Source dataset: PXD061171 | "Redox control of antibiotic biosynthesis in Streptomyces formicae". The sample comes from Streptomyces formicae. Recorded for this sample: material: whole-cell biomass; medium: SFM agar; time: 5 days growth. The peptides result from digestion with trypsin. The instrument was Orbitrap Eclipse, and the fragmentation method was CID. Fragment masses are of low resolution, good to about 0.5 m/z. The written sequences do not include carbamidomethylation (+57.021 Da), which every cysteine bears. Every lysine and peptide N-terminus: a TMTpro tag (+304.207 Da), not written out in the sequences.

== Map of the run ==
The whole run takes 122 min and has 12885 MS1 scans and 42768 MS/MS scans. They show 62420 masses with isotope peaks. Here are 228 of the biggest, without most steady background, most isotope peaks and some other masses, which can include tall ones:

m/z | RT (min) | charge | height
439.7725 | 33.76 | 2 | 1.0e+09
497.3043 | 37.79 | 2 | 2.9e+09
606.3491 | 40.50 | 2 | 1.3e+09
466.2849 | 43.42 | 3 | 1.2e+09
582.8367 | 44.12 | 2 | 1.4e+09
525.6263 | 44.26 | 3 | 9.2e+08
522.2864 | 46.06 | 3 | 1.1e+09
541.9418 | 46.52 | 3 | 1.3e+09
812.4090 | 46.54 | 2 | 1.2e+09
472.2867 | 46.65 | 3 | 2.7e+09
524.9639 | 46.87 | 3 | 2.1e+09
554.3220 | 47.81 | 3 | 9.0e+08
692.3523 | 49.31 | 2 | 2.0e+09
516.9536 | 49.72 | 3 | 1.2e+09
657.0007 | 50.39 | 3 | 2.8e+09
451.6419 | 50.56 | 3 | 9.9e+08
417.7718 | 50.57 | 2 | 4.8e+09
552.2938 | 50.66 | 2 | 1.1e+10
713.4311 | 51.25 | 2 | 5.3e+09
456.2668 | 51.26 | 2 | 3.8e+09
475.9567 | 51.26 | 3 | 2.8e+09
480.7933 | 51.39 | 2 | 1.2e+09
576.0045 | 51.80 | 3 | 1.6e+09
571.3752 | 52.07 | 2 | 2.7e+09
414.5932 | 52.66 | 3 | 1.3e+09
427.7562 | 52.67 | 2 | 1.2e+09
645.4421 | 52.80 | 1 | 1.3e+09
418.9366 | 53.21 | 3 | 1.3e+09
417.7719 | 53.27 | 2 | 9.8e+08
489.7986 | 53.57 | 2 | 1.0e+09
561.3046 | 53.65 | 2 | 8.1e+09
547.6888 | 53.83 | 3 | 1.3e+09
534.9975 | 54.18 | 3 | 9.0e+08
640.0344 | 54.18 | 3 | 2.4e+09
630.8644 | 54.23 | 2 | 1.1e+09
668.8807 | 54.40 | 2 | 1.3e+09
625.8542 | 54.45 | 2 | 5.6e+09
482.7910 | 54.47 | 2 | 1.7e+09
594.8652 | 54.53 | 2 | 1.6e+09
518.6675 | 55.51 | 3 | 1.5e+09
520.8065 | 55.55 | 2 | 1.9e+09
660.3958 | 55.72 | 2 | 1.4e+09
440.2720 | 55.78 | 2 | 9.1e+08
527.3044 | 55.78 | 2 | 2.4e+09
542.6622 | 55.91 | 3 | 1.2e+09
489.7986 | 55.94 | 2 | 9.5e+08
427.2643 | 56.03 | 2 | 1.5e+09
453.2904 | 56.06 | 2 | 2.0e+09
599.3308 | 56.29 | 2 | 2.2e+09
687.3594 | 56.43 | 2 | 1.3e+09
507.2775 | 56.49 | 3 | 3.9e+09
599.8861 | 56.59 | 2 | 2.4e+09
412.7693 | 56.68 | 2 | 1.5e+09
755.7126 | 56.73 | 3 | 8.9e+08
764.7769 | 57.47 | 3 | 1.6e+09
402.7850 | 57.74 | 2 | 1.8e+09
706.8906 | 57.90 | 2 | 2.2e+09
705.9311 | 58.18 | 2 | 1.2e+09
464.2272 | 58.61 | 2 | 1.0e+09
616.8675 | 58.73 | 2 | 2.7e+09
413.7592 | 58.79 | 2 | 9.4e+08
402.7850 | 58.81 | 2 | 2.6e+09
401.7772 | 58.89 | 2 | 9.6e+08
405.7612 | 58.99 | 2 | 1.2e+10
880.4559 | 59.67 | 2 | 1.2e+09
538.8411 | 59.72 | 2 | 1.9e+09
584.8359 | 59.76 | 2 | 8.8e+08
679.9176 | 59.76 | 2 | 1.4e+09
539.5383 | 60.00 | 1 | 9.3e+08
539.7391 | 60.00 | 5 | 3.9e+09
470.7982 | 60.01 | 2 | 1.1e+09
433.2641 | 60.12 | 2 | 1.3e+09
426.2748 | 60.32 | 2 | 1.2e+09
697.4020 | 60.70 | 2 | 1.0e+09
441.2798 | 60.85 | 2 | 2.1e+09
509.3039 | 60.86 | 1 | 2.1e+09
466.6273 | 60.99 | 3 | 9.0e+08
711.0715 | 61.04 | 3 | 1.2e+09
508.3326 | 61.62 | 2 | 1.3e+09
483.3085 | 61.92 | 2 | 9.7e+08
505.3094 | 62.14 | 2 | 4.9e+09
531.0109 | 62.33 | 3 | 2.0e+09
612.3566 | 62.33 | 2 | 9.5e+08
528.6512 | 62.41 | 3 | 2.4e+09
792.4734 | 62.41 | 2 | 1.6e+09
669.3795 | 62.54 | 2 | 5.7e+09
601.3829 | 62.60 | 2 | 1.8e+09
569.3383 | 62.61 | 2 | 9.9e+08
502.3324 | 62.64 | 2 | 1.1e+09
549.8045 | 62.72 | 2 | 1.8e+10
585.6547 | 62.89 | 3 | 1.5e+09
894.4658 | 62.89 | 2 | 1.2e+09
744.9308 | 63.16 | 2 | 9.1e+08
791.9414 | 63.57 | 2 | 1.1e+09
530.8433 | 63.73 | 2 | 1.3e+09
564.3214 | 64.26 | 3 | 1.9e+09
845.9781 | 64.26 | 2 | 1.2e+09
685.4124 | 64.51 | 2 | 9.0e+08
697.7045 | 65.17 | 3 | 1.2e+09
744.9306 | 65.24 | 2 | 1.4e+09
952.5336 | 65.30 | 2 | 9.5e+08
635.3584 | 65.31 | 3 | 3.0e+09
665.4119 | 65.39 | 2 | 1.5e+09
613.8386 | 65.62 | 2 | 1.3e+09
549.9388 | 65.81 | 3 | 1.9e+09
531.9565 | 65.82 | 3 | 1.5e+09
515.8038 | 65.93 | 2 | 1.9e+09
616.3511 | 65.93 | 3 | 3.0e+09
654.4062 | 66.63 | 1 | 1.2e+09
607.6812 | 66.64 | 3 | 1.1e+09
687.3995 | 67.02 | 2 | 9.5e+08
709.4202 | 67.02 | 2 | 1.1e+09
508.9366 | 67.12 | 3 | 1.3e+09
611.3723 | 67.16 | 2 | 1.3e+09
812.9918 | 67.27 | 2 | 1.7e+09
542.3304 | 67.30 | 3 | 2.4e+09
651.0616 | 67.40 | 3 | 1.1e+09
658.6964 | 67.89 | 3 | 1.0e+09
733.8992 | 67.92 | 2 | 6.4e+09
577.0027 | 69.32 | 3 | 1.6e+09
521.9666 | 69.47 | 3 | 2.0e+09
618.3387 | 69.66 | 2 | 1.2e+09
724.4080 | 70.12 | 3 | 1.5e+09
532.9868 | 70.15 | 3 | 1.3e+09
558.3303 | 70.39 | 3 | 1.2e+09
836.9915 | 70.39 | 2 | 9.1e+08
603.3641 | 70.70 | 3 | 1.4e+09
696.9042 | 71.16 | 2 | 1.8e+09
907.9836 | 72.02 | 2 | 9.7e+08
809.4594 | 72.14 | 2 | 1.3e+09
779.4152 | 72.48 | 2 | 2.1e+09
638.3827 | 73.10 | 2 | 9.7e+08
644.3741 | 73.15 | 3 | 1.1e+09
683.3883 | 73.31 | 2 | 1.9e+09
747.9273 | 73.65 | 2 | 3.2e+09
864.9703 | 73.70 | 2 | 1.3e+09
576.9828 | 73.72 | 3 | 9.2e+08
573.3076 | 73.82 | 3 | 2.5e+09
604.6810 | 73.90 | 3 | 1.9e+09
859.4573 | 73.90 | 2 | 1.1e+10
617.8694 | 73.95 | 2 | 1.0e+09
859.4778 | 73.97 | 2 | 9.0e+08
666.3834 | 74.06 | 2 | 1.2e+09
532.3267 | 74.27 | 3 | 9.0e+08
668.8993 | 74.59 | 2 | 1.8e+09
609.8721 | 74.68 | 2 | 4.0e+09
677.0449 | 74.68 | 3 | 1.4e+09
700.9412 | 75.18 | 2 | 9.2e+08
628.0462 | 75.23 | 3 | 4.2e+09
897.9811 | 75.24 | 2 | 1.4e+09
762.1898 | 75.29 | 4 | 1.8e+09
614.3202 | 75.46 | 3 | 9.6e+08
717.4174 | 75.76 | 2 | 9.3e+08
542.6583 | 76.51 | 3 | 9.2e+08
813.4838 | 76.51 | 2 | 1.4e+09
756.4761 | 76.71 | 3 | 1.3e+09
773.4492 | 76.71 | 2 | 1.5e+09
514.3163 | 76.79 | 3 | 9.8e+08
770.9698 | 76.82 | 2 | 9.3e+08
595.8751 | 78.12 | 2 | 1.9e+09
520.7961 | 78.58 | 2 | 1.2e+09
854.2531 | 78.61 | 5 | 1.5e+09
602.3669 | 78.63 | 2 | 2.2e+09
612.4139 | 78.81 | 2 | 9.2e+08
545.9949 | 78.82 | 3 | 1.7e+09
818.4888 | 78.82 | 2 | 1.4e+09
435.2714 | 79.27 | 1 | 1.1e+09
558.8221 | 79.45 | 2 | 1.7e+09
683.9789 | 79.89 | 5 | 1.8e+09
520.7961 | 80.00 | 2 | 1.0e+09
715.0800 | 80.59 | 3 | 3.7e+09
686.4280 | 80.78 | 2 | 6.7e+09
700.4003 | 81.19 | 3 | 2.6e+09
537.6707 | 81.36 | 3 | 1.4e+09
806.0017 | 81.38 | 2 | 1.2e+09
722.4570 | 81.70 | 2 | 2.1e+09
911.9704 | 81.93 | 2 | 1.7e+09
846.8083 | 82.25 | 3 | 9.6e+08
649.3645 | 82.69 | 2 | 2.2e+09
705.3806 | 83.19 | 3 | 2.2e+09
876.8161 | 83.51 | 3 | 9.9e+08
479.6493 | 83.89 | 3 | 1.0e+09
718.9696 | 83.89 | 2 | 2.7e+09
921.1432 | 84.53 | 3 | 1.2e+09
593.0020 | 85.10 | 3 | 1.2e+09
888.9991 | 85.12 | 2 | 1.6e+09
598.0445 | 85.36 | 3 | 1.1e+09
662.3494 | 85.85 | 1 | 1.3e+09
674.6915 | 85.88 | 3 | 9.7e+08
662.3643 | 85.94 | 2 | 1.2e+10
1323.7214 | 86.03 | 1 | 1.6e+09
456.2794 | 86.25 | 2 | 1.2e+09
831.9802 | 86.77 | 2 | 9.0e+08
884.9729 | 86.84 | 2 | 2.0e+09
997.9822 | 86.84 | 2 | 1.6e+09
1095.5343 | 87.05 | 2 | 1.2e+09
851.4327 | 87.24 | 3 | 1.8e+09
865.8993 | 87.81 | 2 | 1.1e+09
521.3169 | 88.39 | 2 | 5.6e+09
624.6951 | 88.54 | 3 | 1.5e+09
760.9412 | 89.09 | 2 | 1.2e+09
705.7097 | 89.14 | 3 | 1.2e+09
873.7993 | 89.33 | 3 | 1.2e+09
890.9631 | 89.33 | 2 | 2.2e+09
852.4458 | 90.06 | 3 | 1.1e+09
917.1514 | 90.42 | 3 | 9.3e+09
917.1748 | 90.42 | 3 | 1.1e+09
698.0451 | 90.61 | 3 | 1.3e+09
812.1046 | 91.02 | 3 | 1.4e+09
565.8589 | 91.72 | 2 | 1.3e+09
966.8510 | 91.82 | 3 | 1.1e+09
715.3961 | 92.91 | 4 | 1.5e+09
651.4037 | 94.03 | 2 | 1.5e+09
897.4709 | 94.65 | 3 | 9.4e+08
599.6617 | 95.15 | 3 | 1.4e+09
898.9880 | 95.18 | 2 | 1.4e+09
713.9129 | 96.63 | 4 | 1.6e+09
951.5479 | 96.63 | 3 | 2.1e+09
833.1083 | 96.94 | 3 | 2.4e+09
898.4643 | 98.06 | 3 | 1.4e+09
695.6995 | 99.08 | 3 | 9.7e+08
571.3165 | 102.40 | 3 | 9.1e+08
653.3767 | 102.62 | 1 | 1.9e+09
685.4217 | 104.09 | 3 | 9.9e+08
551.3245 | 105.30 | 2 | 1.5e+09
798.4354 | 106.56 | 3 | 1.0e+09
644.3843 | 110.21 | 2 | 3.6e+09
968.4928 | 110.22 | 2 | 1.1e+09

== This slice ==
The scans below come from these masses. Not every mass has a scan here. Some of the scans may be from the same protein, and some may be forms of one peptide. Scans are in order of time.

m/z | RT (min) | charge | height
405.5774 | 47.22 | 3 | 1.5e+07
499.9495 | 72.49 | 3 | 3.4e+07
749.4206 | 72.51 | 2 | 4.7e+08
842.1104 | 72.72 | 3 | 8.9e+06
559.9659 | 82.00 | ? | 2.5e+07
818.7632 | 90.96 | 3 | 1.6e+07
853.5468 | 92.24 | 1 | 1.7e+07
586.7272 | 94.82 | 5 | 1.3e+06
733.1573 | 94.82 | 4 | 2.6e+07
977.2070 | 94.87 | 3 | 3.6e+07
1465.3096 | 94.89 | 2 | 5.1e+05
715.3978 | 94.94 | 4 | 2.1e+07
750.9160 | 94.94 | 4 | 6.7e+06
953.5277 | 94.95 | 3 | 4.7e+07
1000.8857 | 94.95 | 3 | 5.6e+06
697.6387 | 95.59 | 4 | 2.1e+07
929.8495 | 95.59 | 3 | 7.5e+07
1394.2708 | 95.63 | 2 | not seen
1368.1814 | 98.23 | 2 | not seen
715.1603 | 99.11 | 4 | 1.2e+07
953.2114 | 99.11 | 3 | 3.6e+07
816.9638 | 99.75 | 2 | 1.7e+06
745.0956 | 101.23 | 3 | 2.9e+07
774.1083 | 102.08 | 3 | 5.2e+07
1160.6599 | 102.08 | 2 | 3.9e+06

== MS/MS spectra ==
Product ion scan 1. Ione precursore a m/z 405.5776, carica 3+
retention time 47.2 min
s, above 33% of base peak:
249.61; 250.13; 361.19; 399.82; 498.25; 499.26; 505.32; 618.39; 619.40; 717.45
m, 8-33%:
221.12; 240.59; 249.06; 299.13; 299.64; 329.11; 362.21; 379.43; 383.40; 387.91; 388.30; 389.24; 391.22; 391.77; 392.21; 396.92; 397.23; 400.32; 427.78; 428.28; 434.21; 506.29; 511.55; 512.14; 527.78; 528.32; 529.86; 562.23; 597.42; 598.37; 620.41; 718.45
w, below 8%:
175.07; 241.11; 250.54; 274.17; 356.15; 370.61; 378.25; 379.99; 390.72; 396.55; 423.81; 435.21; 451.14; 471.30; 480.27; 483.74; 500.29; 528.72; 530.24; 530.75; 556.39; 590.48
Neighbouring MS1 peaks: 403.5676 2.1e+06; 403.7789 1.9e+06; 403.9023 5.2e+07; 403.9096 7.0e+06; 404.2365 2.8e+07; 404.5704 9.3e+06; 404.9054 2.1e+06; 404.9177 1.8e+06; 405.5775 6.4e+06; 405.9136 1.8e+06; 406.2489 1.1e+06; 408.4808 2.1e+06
First choice: EALVHSVR 0.99
Protein: N-acetyltransferase domain-containing protein (KY5_0299c, A0A291Q1D5)
Interpreted peaks: 175.07 (y1) | 249.61 (y4^2) | 274.17 (y2) | 299.13 (y5^2) | 361.19 (y3) | 391.22 (y7^2) | 399.82 (precursor-H2O^3) | 427.78 (b5^2) | 434.21 (b1) | 435.21 (b1 iso1) | 471.30 (b6^2) | 480.27 (y4-H2O) | 498.25 (y4) | 505.32 (b2) | 506.29 (b2 iso1) | 590.48 (a3) | 597.42 (y5) | 598.37 (y5 iso1) | 618.39 (b3) | 619.40 (b3 iso1) | 717.45 (b4)

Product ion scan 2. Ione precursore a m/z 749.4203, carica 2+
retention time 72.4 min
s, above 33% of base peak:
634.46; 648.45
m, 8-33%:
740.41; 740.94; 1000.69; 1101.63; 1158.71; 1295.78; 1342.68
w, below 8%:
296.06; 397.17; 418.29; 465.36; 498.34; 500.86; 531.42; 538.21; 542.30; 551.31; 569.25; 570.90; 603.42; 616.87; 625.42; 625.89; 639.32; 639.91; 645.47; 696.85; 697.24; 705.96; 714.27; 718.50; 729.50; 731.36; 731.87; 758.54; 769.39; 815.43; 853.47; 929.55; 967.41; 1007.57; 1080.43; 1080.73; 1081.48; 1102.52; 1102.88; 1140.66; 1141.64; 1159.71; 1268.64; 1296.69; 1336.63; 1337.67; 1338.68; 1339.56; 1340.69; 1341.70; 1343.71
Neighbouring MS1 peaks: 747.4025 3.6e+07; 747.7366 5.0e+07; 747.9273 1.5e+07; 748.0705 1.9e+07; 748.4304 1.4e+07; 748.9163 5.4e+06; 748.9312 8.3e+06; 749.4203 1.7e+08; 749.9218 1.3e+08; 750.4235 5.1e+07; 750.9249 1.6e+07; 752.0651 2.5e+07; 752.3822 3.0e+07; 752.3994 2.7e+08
First choice: LLNLGNATGHPS 0.99
Protein: Adenosylhomocysteinase (ahcY, A0A291Q9P7)
Interpreted peaks: 397.17 (y4) | 418.29 (b1) | 531.42 (b2) | 645.47 (b3) | 648.45 (b10^2) | 740.41 (y8) | 758.54 (b4) | 815.43 (b5) | 929.55 (b6) | 1000.69 (b7) | 1080.43 (y11) | 1101.63 (b8) | 1102.52 (b8 iso1) | 1140.66 (b9-H2O) | 1158.71 (b9) | 1159.71 (b9 iso1) | 1295.78 (b10) | 1296.69 (b10 iso1)

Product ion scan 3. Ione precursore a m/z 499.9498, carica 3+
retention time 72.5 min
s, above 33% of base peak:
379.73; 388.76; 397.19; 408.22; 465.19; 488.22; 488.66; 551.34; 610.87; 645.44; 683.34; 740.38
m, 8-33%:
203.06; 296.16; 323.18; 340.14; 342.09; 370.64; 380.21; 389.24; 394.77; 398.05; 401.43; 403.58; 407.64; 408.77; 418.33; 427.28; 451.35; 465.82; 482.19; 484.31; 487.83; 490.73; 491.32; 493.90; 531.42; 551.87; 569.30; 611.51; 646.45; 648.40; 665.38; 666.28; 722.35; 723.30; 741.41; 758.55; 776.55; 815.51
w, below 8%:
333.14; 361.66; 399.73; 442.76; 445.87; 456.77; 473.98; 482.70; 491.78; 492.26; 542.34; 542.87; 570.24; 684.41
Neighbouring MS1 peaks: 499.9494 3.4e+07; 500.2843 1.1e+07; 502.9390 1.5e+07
The same neutral mass as scan 2, in a different charge state and at about the same time. Shared peaks include scan 2's b1, b2, b3, b4, b5, b10^2, y4 and y8.
First choice: LLNLGNATGHPS 0.99
Protein: Adenosylhomocysteinase (ahcY, A0A291Q9P7)
Interpreted peaks: 203.06 (y2) | 333.14 (y7-H2O^2) | 340.14 (y3) | 342.09 (y7^2) | 361.66 (y8-H2O^2) | 370.64 (y8^2) | 397.19 (y4) | 398.05 (y4 iso1) | 418.33 (b1) | 427.28 (y9^2) | 465.19 (b6^2) | 484.31 (y10^2) | 531.42 (b2) | 542.34 (b8-H2O^2) | 551.34 (b8^2) | 569.30 (y6) | 570.24 (y6 iso1) | 645.44 (b3) | 646.45 (b3 iso1) | 648.40 (b10^2) | 666.28 (y7-NH3) | 683.34 (y7) | 684.41 (y7 iso1) | 723.30 (y8-NH3) | 740.38 (y8) | 741.41 (y8 iso1) | 758.55 (b4) | 815.51 (b5)

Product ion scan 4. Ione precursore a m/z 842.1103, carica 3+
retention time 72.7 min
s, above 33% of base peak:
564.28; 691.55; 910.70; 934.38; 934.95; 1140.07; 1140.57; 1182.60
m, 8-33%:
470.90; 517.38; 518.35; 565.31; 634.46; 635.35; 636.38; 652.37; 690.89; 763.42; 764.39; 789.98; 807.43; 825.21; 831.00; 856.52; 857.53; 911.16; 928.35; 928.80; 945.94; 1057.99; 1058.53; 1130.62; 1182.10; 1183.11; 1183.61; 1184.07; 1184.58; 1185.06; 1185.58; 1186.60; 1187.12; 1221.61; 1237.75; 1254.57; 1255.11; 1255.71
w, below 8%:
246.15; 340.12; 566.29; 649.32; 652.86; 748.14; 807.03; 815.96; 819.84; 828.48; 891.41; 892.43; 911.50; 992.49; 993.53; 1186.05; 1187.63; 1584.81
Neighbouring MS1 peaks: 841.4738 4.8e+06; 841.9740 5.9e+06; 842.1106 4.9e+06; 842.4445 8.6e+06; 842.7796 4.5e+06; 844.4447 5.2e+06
First choice: LTDTAQTADTFDKFDAR 0.90
Protein: N-acetyltransferase domain-containing protein (KY5_0299c, A0A291Q1D5)
Interpreted peaks: 246.15 (y2) | 470.90 (y5^2) | 634.46 (b3) | 652.37 (y8^2) | 934.38 (b6) | 945.94 (y14^2) | 1140.07 (b15^2) | 1184.58 (y7-H2O) | 1221.61 (b9) | 1584.81 (b12)

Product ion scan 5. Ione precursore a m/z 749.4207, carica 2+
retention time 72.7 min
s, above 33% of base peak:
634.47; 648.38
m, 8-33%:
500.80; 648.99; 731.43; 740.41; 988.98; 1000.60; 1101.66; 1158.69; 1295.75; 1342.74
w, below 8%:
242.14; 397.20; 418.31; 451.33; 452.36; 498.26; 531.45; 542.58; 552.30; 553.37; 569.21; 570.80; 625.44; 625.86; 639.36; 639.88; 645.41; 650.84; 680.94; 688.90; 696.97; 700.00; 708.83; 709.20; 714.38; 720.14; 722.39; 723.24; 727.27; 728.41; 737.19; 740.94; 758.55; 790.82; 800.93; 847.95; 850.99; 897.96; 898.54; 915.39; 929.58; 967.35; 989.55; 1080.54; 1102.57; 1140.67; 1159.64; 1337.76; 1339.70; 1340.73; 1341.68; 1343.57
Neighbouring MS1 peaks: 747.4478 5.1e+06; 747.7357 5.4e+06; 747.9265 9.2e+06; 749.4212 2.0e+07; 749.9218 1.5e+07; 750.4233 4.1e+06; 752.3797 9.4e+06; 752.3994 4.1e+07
Same neutral mass as scan 3, in a different charge state and at about the same time. The peaks in common include that scan's b1, b2, b3, b4, b10^2 and y4.
First choice: LLNLGNATGHPS 0.99
Protein: Adenosylhomocysteinase (ahcY, A0A291Q9P7)
Interpreted peaks: 397.20 (y4) | 418.31 (b1) | 498.26 (y5) | 531.45 (b2) | 645.41 (b3) | 648.38 (b10^2) | 722.39 (y8-H2O) | 723.24 (y8-NH3) | 758.55 (b4) | 929.58 (b6) | 1000.60 (b7) | 1080.54 (y11) | 1101.66 (b8) | 1102.57 (b8 iso1) | 1140.67 (b9-H2O) | 1158.69 (b9) | 1159.64 (b9 iso1) | 1295.75 (b10)

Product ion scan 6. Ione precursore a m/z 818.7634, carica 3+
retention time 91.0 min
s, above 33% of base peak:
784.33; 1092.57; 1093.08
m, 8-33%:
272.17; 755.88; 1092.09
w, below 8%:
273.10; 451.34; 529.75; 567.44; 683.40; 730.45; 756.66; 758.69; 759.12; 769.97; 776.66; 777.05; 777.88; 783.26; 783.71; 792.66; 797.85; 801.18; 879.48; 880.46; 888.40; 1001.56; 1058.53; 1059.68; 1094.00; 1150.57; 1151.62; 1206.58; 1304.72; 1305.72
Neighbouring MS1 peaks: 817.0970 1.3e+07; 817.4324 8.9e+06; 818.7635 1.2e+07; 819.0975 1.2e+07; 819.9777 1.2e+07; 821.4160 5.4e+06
First choice: DFYTGIGFVPVHGPYLDPR 0.90
Protein: N-acetyltransferase domain-containing protein (KY5_0299c, A0A291Q1D5)
Interpreted peaks: 272.17 (y2) | 784.33 (y14^2) | 1092.09 (b17^2) | 1150.57 (y10) | 1304.72 (b9) | 1305.72 (b9 iso1)

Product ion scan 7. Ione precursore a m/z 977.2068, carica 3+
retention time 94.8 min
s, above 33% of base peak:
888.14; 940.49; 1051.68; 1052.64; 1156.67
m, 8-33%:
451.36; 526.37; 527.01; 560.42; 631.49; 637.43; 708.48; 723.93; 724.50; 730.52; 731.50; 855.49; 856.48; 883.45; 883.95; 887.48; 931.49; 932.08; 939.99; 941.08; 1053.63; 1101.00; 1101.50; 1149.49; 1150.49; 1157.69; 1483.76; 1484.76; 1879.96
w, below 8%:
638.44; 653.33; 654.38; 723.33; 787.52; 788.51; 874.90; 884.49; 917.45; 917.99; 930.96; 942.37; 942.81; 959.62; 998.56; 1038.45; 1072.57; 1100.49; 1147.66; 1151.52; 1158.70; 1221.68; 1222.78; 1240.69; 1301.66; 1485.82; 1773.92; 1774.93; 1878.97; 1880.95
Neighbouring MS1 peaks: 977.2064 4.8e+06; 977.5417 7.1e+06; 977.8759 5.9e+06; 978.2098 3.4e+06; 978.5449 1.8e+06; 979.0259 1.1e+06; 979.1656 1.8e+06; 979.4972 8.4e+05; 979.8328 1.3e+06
First choice: AAIAVGPNGTPDDPQGIPVFAWK 0.99
Protein: Adenosylhomocysteinase (ahcY, A0A291Q9P7)
Interpreted peaks: 451.36 (y1) | 526.37 (y6^2) | 560.42 (b3) | 631.49 (b4) | 637.43 (y2) | 638.44 (y2 iso1) | 708.48 (y3) | 723.93 (y10^2) | 730.52 (b5) | 731.50 (b5 iso1) | 787.52 (b6) | 788.51 (b6 iso1) | 855.49 (y4) | 883.95 (b16^2) | 887.48 (y13^2) | 930.96 (b17-H2O^2) | 940.49 (b17^2) | 998.56 (b8) | 1051.68 (y6) | 1052.64 (y6 iso1) | 1101.00 (y18^2) | 1150.49 (y19^2) | 1156.67 (b10) | 1157.69 (b10 iso1) | 1221.68 (y8) | 1222.78 (y8 iso1) | 1483.76 (b13) | 1773.92 (y13) | 1878.97 (b17)

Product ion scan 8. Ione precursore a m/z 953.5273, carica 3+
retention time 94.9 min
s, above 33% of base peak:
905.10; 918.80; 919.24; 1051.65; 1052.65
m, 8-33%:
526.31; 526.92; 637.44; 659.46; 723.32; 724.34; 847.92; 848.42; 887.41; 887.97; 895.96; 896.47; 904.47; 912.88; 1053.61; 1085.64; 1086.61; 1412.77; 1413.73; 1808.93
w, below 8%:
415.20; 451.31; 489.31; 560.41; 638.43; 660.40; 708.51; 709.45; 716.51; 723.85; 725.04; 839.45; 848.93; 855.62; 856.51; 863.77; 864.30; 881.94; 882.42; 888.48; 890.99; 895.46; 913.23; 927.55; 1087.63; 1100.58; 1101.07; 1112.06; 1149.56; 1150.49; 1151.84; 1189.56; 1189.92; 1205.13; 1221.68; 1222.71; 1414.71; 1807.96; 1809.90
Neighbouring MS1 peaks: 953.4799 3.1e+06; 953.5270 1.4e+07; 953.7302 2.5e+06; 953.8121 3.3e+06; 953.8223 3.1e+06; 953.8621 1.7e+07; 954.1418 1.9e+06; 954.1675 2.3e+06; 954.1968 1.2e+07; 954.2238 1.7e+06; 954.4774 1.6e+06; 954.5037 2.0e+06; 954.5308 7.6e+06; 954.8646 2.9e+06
Relative to scan 7, the neutral mass is about 71.04 Da lighter. The peaks in common include scan 7's y3, y4, y6, y6^2, y8, y10^2, y13^2 and y18^2. Moved by the same mass: scan 7's b3 to 489.31 (b2 here), b4 to 560.41 (b3 here), b5 to 659.46 (b4 here), b6 to 716.51 (b5 here), b8 to 927.55 (b7 here).
First choice: AIAVGPNGTPDDPQGIPVFAWK 0.99
Protein: Adenosylhomocysteinase (ahcY, A0A291Q9P7)
Interpreted peaks: 451.31 (y1) | 489.31 (b2) | 526.31 (y6^2) | 560.41 (b3) | 637.44 (y2) | 638.43 (y2 iso1) | 659.46 (b4) | 660.40 (b4 iso1) | 708.51 (y3) | 709.45 (y3 iso1) | 716.51 (b5) | 724.34 (y10^2) | 848.42 (b15^2) | 855.62 (y4) | 856.51 (y4 iso1) | 887.97 (y13^2) | 895.46 (b16-H2O^2) | 904.47 (b16^2) | 927.55 (b7) | 1051.65 (y6) | 1052.65 (y6 iso1) | 1085.64 (b9) | 1086.61 (b9 iso1) | 1101.07 (y18^2) | 1221.68 (y8) | 1222.71 (y8 iso1) | 1412.77 (b12) | 1413.73 (b12 iso1) | 1807.96 (b16)

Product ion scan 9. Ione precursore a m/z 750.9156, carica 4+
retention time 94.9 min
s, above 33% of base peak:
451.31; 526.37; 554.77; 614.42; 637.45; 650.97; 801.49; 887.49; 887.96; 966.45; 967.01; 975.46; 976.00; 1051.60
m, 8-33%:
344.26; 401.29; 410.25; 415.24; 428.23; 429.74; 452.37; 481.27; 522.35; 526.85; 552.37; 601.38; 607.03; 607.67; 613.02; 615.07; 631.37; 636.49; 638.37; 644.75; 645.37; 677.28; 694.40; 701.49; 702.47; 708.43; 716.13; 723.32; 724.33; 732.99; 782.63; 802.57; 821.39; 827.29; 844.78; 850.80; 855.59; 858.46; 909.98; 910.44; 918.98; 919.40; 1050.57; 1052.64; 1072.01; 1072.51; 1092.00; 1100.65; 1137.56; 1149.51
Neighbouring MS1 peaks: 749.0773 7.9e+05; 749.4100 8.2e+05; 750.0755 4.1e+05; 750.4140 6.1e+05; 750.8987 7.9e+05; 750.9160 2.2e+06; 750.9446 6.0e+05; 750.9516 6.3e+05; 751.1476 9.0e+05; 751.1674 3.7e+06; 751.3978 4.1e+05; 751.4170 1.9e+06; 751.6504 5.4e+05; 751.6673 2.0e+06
Compared with scan 7, this peptide measures about 71.03 Da heavier. Shared peaks include that scan's y1, y2, y3, y4, y6, y6^2, y13^2 and y18^2. Moved by the same mass, divided by the ion's charge: scan 7's b3 to 631.37 (b4 here), b4 to 702.47 (b5 here), b5 to 801.49 (b6 here), b6 to 858.46 (b7 here), b16^2 to 918.98 (b17^2 here).
First choice: AAAIAVGPNGTPDDPQGIPVFAWK 0.99
Protein: Adenosylhomocysteinase (ahcY, A0A291Q9P7)
Interpreted peaks: 428.23 (y4^2) | 451.31 (y1) | 452.37 (y1 iso1) | 526.37 (y6^2) | 631.37 (b4) | 637.45 (y2) | 638.37 (y2 iso1) | 702.47 (b5) | 708.43 (y3) | 801.49 (b6) | 802.57 (b6 iso1) | 855.59 (y4) | 858.46 (b7) | 887.49 (y13^2) | 909.98 (b17-H2O^2) | 918.98 (b17^2) | 966.45 (y15^2) | 975.46 (b18^2) | 1051.60 (y6) | 1072.01 (y17^2) | 1100.65 (y18^2)

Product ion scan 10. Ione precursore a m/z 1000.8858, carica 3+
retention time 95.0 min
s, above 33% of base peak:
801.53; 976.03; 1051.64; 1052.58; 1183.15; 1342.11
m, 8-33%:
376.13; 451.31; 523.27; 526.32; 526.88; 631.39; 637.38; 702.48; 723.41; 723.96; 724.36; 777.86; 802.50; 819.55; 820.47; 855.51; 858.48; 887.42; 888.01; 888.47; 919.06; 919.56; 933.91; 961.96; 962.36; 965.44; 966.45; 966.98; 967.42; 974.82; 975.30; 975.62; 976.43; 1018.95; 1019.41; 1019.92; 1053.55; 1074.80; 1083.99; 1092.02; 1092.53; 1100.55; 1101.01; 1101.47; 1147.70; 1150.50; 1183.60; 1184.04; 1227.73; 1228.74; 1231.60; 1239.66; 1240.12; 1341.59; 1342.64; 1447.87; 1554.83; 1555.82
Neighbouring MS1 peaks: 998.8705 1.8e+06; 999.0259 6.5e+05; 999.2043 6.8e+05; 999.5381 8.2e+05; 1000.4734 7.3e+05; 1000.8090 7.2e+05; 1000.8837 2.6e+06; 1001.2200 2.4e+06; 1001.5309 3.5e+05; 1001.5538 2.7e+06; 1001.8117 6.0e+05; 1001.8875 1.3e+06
The same neutral mass as scan 9, in a different charge state and at about the same time. Shared peaks include that scan's b7, b17^2, y1, y2, y4, y6, y13^2 and y18^2.
First choice: AAAIAVGPNGTPDDPQGIPVFAWK 0.99
Protein: Adenosylhomocysteinase (ahcY, A0A291Q9P7)
Interpreted peaks: 376.13 (b1) | 451.31 (y1) | 631.39 (b4) | 637.38 (y2) | 702.48 (b5) | 723.96 (y10^2) | 777.86 (b14^2) | 801.53 (b6) | 802.50 (b6 iso1) | 855.51 (y4) | 858.48 (b7) | 887.42 (y13^2) | 919.06 (b17^2) | 966.45 (y15^2 or b18-H2O^2) | 1051.64 (y6) | 1052.58 (y6 iso1) | 1100.55 (y18^2) | 1227.73 (b11) | 1228.74 (b11 iso1) | 1554.83 (b14) | 1555.82 (b14 iso1)

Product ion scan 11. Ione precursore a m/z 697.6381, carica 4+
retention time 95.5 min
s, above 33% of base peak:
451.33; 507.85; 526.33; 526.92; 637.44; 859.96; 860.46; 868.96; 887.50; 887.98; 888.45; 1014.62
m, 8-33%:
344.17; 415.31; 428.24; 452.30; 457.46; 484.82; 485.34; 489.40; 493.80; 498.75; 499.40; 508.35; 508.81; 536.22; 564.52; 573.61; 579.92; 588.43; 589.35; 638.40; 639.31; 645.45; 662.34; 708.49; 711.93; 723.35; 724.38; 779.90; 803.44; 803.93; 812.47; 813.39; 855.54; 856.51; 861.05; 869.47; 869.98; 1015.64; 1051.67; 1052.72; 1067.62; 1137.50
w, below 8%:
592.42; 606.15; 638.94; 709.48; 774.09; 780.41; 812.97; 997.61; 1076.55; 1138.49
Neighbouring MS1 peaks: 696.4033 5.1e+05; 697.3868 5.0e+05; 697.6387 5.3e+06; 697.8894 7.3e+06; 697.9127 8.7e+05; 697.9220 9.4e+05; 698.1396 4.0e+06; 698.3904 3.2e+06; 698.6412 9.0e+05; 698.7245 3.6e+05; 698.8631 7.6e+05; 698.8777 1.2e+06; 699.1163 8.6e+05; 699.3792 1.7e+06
Against scan 8, this peptide measures about 71.04 Da lighter. Recurring here: that scan's y1, y2, y3, y4, y6, y6^2 and y13^2. Shifted by that mass, divided by the ion's charge: that scan's b3 to 489.40 (b2 here), b4 to 588.43 (b3 here), b5 to 645.45 (b4 here), b9 to 1014.62 (b8 here), b15^2 to 812.47 (b14^2 here).
First choice: IAVGPNGTPDDPQGIPVFAWK 0.99
Protein: Adenosylhomocysteinase (ahcY, A0A291Q9P7)
Interpreted peaks: 428.24 (y4^2) | 451.33 (y1) | 452.30 (y1 iso1) | 489.40 (b2) | 507.85 (b8^2) | 526.33 (y6^2) | 588.43 (b3) | 589.35 (b3 iso1) | 637.44 (y2) | 638.40 (y2 iso1) | 645.45 (b4) | 662.34 (b11-H2O^2) | 708.49 (y3) | 709.48 (y3 iso1) | 803.44 (b14-H2O^2) | 812.47 (b14^2) | 855.54 (y4) | 859.96 (b15-H2O^2) | 868.96 (b15^2) | 887.50 (y13^2) | 997.61 (b8-NH3) | 1014.62 (b8) | 1015.64 (b8 iso1) | 1051.67 (y6) | 1052.72 (y6 iso1)

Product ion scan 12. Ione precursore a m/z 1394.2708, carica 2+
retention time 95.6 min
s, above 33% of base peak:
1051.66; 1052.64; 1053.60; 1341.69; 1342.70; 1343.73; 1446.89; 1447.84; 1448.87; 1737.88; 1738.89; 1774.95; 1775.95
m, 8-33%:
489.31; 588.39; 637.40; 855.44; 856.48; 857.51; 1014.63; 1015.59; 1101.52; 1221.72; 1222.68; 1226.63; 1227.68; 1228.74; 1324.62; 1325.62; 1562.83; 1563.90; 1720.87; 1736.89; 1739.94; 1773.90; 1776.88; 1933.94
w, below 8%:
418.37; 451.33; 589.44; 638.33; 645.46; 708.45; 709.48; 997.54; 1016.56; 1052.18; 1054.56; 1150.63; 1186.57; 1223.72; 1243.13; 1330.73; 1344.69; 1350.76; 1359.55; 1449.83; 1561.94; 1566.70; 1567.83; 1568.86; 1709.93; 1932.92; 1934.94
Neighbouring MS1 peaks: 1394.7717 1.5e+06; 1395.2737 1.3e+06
Same neutral mass as scan 11, at another charge and at about the same time. The peaks in common include scan 11's b3, b4, b8, y1, y2, y3, y4 and y6.
First choice: IAVGPNGTPDDPQGIPVFAWK 0.99
Protein: Adenosylhomocysteinase (ahcY, A0A291Q9P7)
Interpreted peaks: 418.37 (b1) | 451.33 (y1) | 489.31 (b2) | 588.39 (b3) | 589.44 (b3 iso1) | 637.40 (y2) | 638.33 (y2 iso1) | 645.46 (b4) | 708.45 (y3) | 855.44 (y4) | 856.48 (b6) | 857.51 (b6 iso1) | 997.54 (b8-NH3) | 1014.63 (b8) | 1051.66 (y6) | 1221.72 (y8) | 1226.63 (b10) | 1324.62 (b11-NH3) | 1341.69 (b11) | 1446.89 (y10) | 1561.94 (y11) | 1566.70 (b13) | 1736.89 (b15) | 1773.90 (y13) | 1932.92 (b17)

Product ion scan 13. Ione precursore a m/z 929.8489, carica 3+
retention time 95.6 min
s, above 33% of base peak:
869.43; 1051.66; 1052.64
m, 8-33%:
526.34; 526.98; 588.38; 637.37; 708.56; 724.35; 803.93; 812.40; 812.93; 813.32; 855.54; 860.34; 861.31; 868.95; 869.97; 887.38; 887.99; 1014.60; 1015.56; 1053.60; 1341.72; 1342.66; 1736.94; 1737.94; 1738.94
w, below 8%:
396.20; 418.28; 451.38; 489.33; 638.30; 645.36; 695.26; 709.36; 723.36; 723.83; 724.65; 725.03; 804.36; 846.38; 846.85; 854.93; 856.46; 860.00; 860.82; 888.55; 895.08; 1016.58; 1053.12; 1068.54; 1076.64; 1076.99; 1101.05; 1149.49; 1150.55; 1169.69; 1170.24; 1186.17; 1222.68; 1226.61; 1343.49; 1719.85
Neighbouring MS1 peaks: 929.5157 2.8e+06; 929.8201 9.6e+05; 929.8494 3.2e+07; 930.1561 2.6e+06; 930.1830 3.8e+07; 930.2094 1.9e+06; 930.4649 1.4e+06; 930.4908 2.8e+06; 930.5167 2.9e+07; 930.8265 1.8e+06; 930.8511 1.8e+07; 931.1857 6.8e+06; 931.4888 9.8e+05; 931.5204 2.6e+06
Same neutral mass as scan 11, at another charge and at about the same time. The peaks in common include scan 11's b15^2, y1, y2, y3, y4, y6, y6^2 and y13^2.
First choice: IAVGPNGTPDDPQGIPVFAWK 0.99
Protein: Adenosylhomocysteinase (ahcY, A0A291Q9P7)
Interpreted peaks: 418.28 (b1) | 451.38 (y1) | 489.33 (b2) | 526.34 (y6^2) | 588.38 (b3) | 637.37 (y2) | 638.30 (y2 iso1) | 645.36 (b4) | 708.56 (y3) | 709.36 (y3 iso1) | 723.83 (y10^2) | 812.40 (b14^2) | 855.54 (y4) | 860.00 (b15-H2O^2) | 869.43 (b15^2) | 887.38 (y13^2) | 1014.60 (b8) | 1015.56 (b8 iso1) | 1051.66 (y6) | 1052.64 (y6 iso1) | 1101.05 (y18^2) | 1226.61 (b10) | 1341.72 (b11) | 1342.66 (b11 iso1) | 1736.94 (b15)

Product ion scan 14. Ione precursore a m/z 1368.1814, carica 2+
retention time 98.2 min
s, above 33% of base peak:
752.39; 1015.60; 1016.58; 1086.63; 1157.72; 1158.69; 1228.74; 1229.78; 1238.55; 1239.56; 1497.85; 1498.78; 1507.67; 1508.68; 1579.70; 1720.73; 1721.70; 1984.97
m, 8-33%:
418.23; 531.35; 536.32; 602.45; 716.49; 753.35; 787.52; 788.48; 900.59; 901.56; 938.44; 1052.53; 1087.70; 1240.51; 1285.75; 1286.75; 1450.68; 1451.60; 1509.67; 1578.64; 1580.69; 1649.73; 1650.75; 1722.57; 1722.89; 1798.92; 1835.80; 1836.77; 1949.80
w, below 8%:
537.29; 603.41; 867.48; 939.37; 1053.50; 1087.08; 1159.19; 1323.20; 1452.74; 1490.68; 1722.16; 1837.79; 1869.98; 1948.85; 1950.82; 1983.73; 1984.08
First choice: ILANALDAAAGPDWNADTDFDVR 0.99
Protein: Putative restriction endonuclease domain-containing protein (KY5_5110c, A0A291QEZ1)
Interpreted peaks: 418.23 (b1) | 531.35 (b2) | 536.32 (y4) | 537.29 (y4 iso1) | 602.45 (b3) | 603.41 (b3 iso1) | 716.49 (b4) | 752.39 (y6) | 753.35 (y6 iso1) | 787.52 (b5) | 788.48 (b5 iso1) | 867.48 (y7) | 900.59 (b6) | 901.56 (b6 iso1) | 938.44 (y8) | 939.37 (y8 iso1) | 1015.60 (b7) | 1016.58 (b7 iso1) | 1052.53 (y9) | 1053.50 (y9 iso1) | 1086.63 (b8) | 1157.72 (b9) | 1158.69 (b9 iso1) | 1228.74 (b10) | 1229.78 (b10 iso1) | 1238.55 (y10) | 1285.75 (b11) | 1286.75 (b11 iso1) | 1450.68 (y12) | 1451.60 (y12 iso1) | 1490.68 (y13-NH3) | 1497.85 (b13) | 1498.78 (b13 iso1) | 1507.67 (y13) | 1578.64 (y14) | 1649.73 (y15) | 1720.73 (y16) | 1835.80 (y17) | 1948.85 (y18) | 1984.08 (b17)

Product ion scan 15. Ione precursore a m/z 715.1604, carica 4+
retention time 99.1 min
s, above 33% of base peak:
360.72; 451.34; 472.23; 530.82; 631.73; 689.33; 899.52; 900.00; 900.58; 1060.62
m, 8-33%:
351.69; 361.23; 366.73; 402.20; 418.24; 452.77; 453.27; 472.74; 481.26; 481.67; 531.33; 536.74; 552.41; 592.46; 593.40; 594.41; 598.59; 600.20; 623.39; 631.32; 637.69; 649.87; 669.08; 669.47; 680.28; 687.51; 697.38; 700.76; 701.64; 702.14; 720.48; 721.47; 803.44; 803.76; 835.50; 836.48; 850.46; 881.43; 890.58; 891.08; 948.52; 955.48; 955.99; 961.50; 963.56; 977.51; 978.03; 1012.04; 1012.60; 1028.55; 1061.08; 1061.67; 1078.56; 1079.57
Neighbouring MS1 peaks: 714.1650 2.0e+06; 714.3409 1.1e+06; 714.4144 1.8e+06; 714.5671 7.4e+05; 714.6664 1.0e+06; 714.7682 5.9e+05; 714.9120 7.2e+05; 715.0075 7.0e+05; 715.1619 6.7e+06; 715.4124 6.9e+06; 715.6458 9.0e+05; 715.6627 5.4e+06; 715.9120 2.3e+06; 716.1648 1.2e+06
First choice: VEQAATGVPIIYTYVLDPATK 0.99
Protein: Putative restriction endonuclease domain-containing protein (KY5_5110c, A0A291QEZ1)
Interpreted peaks: 360.72 (y4^2) | 451.34 (y1) | 530.82 (b8^2) | 552.41 (y2) | 623.39 (y3) | 720.48 (y4) | 721.47 (y4 iso1) | 803.44 (b5) | 835.50 (y5) | 836.48 (y5 iso1) | 900.00 (y13^2) | 948.52 (y6) | 955.48 (b15^2) | 961.50 (b7) | 977.51 (y15^2) | 1012.04 (b16^2) | 1060.62 (b8)

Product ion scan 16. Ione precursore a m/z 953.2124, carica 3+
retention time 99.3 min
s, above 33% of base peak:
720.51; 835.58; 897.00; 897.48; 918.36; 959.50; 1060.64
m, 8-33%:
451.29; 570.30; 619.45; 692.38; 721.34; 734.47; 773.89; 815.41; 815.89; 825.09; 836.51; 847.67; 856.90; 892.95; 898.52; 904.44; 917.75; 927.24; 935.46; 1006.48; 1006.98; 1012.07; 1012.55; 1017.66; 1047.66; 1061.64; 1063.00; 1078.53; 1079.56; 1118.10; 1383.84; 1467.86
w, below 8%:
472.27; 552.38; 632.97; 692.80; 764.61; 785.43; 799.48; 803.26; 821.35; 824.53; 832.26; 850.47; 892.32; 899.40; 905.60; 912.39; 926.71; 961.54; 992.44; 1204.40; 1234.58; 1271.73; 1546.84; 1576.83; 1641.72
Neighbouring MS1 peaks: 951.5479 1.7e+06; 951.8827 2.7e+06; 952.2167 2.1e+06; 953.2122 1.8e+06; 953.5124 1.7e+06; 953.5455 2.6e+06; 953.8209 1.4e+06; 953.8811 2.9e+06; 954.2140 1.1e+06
Same neutral mass as scan 15, at another charge and at about the same time. The peaks in common include that scan's b7, b8, y1, y2, y4 and y5.
First choice: VEQAATGVPIIYTYVLDPATK 0.99
Protein: Putative restriction endonuclease domain-containing protein (KY5_5110c, A0A291QEZ1)
Interpreted peaks: 451.29 (y1) | 552.38 (y2) | 692.38 (b11^2) | 720.51 (y4) | 721.34 (y4 iso1) | 773.89 (b12^2) | 815.41 (b13-H2O^2) | 824.53 (b13^2) | 835.58 (y5) | 836.51 (y5 iso1) | 897.00 (b14-H2O^2) | 904.44 (b6) | 961.54 (b7) | 1012.55 (b16^2) | 1047.66 (y7) | 1060.64 (b8) | 1061.64 (b8 iso1) | 1118.10 (b18^2) | 1204.40 (b20^2) | 1383.84 (b11) | 1546.84 (b12)

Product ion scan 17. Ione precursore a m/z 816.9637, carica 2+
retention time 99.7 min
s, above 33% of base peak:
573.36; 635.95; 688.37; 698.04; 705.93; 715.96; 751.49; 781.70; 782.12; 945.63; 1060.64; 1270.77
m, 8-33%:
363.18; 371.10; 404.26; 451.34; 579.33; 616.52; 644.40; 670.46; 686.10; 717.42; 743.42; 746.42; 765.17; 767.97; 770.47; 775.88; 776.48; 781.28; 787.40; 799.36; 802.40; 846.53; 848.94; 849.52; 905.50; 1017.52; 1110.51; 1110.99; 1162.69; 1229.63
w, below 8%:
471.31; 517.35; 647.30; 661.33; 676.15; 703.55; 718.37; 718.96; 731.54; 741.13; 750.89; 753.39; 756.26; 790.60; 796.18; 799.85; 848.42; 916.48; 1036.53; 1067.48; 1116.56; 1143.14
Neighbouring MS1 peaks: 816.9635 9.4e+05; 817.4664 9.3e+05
First choice: VIVTEVDPICAL 0.99
Protein: Adenosylhomocysteinase (ahcY, A0A291Q9P7)
Interpreted peaks: 363.18 (y3) | 404.26 (b1) | 517.35 (b2) | 573.36 (y5) | 616.52 (b3) | 688.37 (y6) | 717.42 (b4) | 787.40 (y7) | 846.53 (b5) | 916.48 (y8) | 945.63 (b6) | 1017.52 (y9) | 1060.64 (b7) | 1116.56 (y10) | 1229.63 (y11) | 1270.77 (b9)

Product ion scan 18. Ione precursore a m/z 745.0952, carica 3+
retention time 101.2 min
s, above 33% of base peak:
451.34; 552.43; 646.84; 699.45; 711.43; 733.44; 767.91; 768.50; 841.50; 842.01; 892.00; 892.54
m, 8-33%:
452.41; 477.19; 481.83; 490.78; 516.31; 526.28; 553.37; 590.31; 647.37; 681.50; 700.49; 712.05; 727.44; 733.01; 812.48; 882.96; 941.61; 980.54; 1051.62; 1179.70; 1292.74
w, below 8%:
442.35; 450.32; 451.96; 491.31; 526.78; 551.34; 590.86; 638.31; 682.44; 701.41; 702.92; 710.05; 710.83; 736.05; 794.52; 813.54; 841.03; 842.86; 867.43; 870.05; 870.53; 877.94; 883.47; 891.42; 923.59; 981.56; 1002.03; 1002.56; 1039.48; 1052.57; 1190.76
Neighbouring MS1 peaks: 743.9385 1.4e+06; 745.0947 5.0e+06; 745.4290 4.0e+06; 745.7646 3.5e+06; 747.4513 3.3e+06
First choice: FADQTLAQIELFTK 0.99
Protein: Adenosylhomocysteinase (ahcY, A0A291Q9P7)
Interpreted peaks: 451.34 (y1) | 490.78 (b6^2) | 526.28 (b7^2) | 552.43 (y2) | 553.37 (y2 iso1) | 590.31 (b8^2) | 638.31 (b3) | 646.84 (b9^2) | 681.50 (y3-H2O) | 699.45 (y3) | 700.49 (y3 iso1) | 711.43 (b10^2) | 767.91 (b11^2) | 794.52 (y4-H2O) | 812.48 (y4) | 813.54 (y4 iso1) | 841.50 (b12^2) | 867.43 (b5) | 892.00 (b13^2 or y13^2) | 923.59 (y5-H2O) | 941.61 (y5) | 980.54 (b6) | 981.56 (b6 iso1) | 1051.62 (b7) | 1052.57 (b7 iso1) | 1179.70 (b8) | 1292.74 (b9)

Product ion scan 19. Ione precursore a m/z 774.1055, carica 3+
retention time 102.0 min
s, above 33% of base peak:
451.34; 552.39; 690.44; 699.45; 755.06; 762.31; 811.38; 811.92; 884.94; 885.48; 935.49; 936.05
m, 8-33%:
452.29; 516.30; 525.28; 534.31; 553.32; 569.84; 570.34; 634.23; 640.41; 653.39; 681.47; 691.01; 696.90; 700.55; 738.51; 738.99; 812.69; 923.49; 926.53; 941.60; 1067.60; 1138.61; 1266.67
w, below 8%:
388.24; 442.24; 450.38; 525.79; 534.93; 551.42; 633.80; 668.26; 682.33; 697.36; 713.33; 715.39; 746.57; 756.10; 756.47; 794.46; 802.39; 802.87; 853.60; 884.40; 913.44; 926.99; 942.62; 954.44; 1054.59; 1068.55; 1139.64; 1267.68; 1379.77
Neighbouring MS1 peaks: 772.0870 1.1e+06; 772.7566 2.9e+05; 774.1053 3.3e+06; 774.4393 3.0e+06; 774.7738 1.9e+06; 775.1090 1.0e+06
Compared with scan 18, this peptide measures about 87.03 Da heavier. The peaks in common include that scan's y1, y2, y3 and y5. Moved by the same mass, divided by the ion's charge: scan 18's b5 to 954.44 (b6 here), b6 to 1067.60 (b7 here), b7 to 1138.61 (b8 here), b7^2 to 569.84 (b8^2 here), b8 to 1266.67 (b9 here).
First choice: SFADQTLAQIELFTK 0.99
Protein: Adenosylhomocysteinase (ahcY, A0A291Q9P7)
Interpreted peaks: 451.34 (y1) | 452.29 (y1 iso1) | 525.28 (b7-H2O^2) | 534.31 (b7^2 or y2-H2O) | 552.39 (y2) | 553.32 (y2 iso1) | 569.84 (b8^2) | 634.23 (b9^2) | 681.47 (y3-H2O or b10-H2O^2) | 690.44 (b10^2) | 697.36 (a4) | 699.45 (y3) | 700.55 (y3 iso1) | 755.06 (b11^2) | 794.46 (y4-H2O) | 811.38 (b12^2) | 853.60 (b5) | 884.94 (b13^2) | 923.49 (y5-H2O) | 926.53 (a6 or b14-H2O^2) | 935.49 (b14^2) | 941.60 (y5) | 942.62 (y5 iso1) | 954.44 (b6) | 1054.59 (y6) | 1067.60 (b7) | 1068.55 (b7 iso1) | 1138.61 (b8) | 1139.64 (b8 iso1) | 1266.67 (b9) | 1267.68 (b9 iso1) | 1379.77 (b10)

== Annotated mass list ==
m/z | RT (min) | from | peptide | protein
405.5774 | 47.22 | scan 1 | EALVHSVR | N-acetyltransferase domain-containing protein (A0A291Q1D5)
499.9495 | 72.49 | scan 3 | LLNLGNATGHPS | ahcY
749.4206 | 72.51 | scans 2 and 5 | LLNLGNATGHPS | ahcY
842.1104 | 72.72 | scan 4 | LTDTAQTADTFDKFDAR | N-acetyltransferase domain-containing protein (A0A291Q1D5)
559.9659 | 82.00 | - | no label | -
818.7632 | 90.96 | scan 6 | DFYTGIGFVPVHGPYLDPR | N-acetyltransferase domain-containing protein (A0A291Q1D5)
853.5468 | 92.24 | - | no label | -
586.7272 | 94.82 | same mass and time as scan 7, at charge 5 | AAIAVGPNGTPDDPQGIPVFAWK | ahcY
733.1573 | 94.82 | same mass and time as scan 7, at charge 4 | AAIAVGPNGTPDDPQGIPVFAWK | ahcY
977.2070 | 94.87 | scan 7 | AAIAVGPNGTPDDPQGIPVFAWK | ahcY
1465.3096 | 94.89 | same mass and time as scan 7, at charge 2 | AAIAVGPNGTPDDPQGIPVFAWK | ahcY
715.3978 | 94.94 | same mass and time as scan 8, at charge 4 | AIAVGPNGTPDDPQGIPVFAWK | ahcY
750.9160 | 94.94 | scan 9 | AAAIAVGPNGTPDDPQGIPVFAWK | ahcY
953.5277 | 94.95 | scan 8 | AIAVGPNGTPDDPQGIPVFAWK | ahcY
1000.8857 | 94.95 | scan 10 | AAAIAVGPNGTPDDPQGIPVFAWK | ahcY
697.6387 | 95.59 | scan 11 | IAVGPNGTPDDPQGIPVFAWK | ahcY
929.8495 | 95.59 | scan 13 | IAVGPNGTPDDPQGIPVFAWK | ahcY
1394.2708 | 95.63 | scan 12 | IAVGPNGTPDDPQGIPVFAWK | ahcY
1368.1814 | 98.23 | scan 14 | ILANALDAAAGPDWNADTDFDVR | Putative restriction endonuclease domain-containing protein (A0A291QEZ1)
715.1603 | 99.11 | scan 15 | VEQAATGVPIIYTYVLDPATK | Putative restriction endonuclease domain-containing protein (A0A291QEZ1)
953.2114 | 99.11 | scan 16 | VEQAATGVPIIYTYVLDPATK | Putative restriction endonuclease domain-containing protein (A0A291QEZ1)
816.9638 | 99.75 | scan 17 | VIVTEVDPICAL | ahcY
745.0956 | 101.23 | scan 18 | FADQTLAQIELFTK | ahcY
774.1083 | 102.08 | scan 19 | SFADQTLAQIELFTK | ahcY
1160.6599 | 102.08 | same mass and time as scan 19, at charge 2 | SFADQTLAQIELFTK | ahcY

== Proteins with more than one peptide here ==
- Scans 1, 4 and 6: 3 peptides of N-acetyltransferase domain-containing protein (KY5_0299c, A0A291Q1D5). These scans cover residues 34-50, 118-125 and 147-165 of its 224 residues.
- Scans 2, 3, 5, 7, 8, 9, 10, 11, 12, 13, 17, 18 and 19: 8 peptides of Adenosylhomocysteinase (ahcY, A0A291Q9P7). These scans cover residues 91-114, 290-301, 396-407 and 413-427 of its 484 residues.
- Scans 14, 15 and 16: 2 peptides of Putative restriction endonuclease domain-containing protein (KY5_5110c, A0A291QEZ1). These scans cover residues 54-76 and 141-161 of its 188 residues.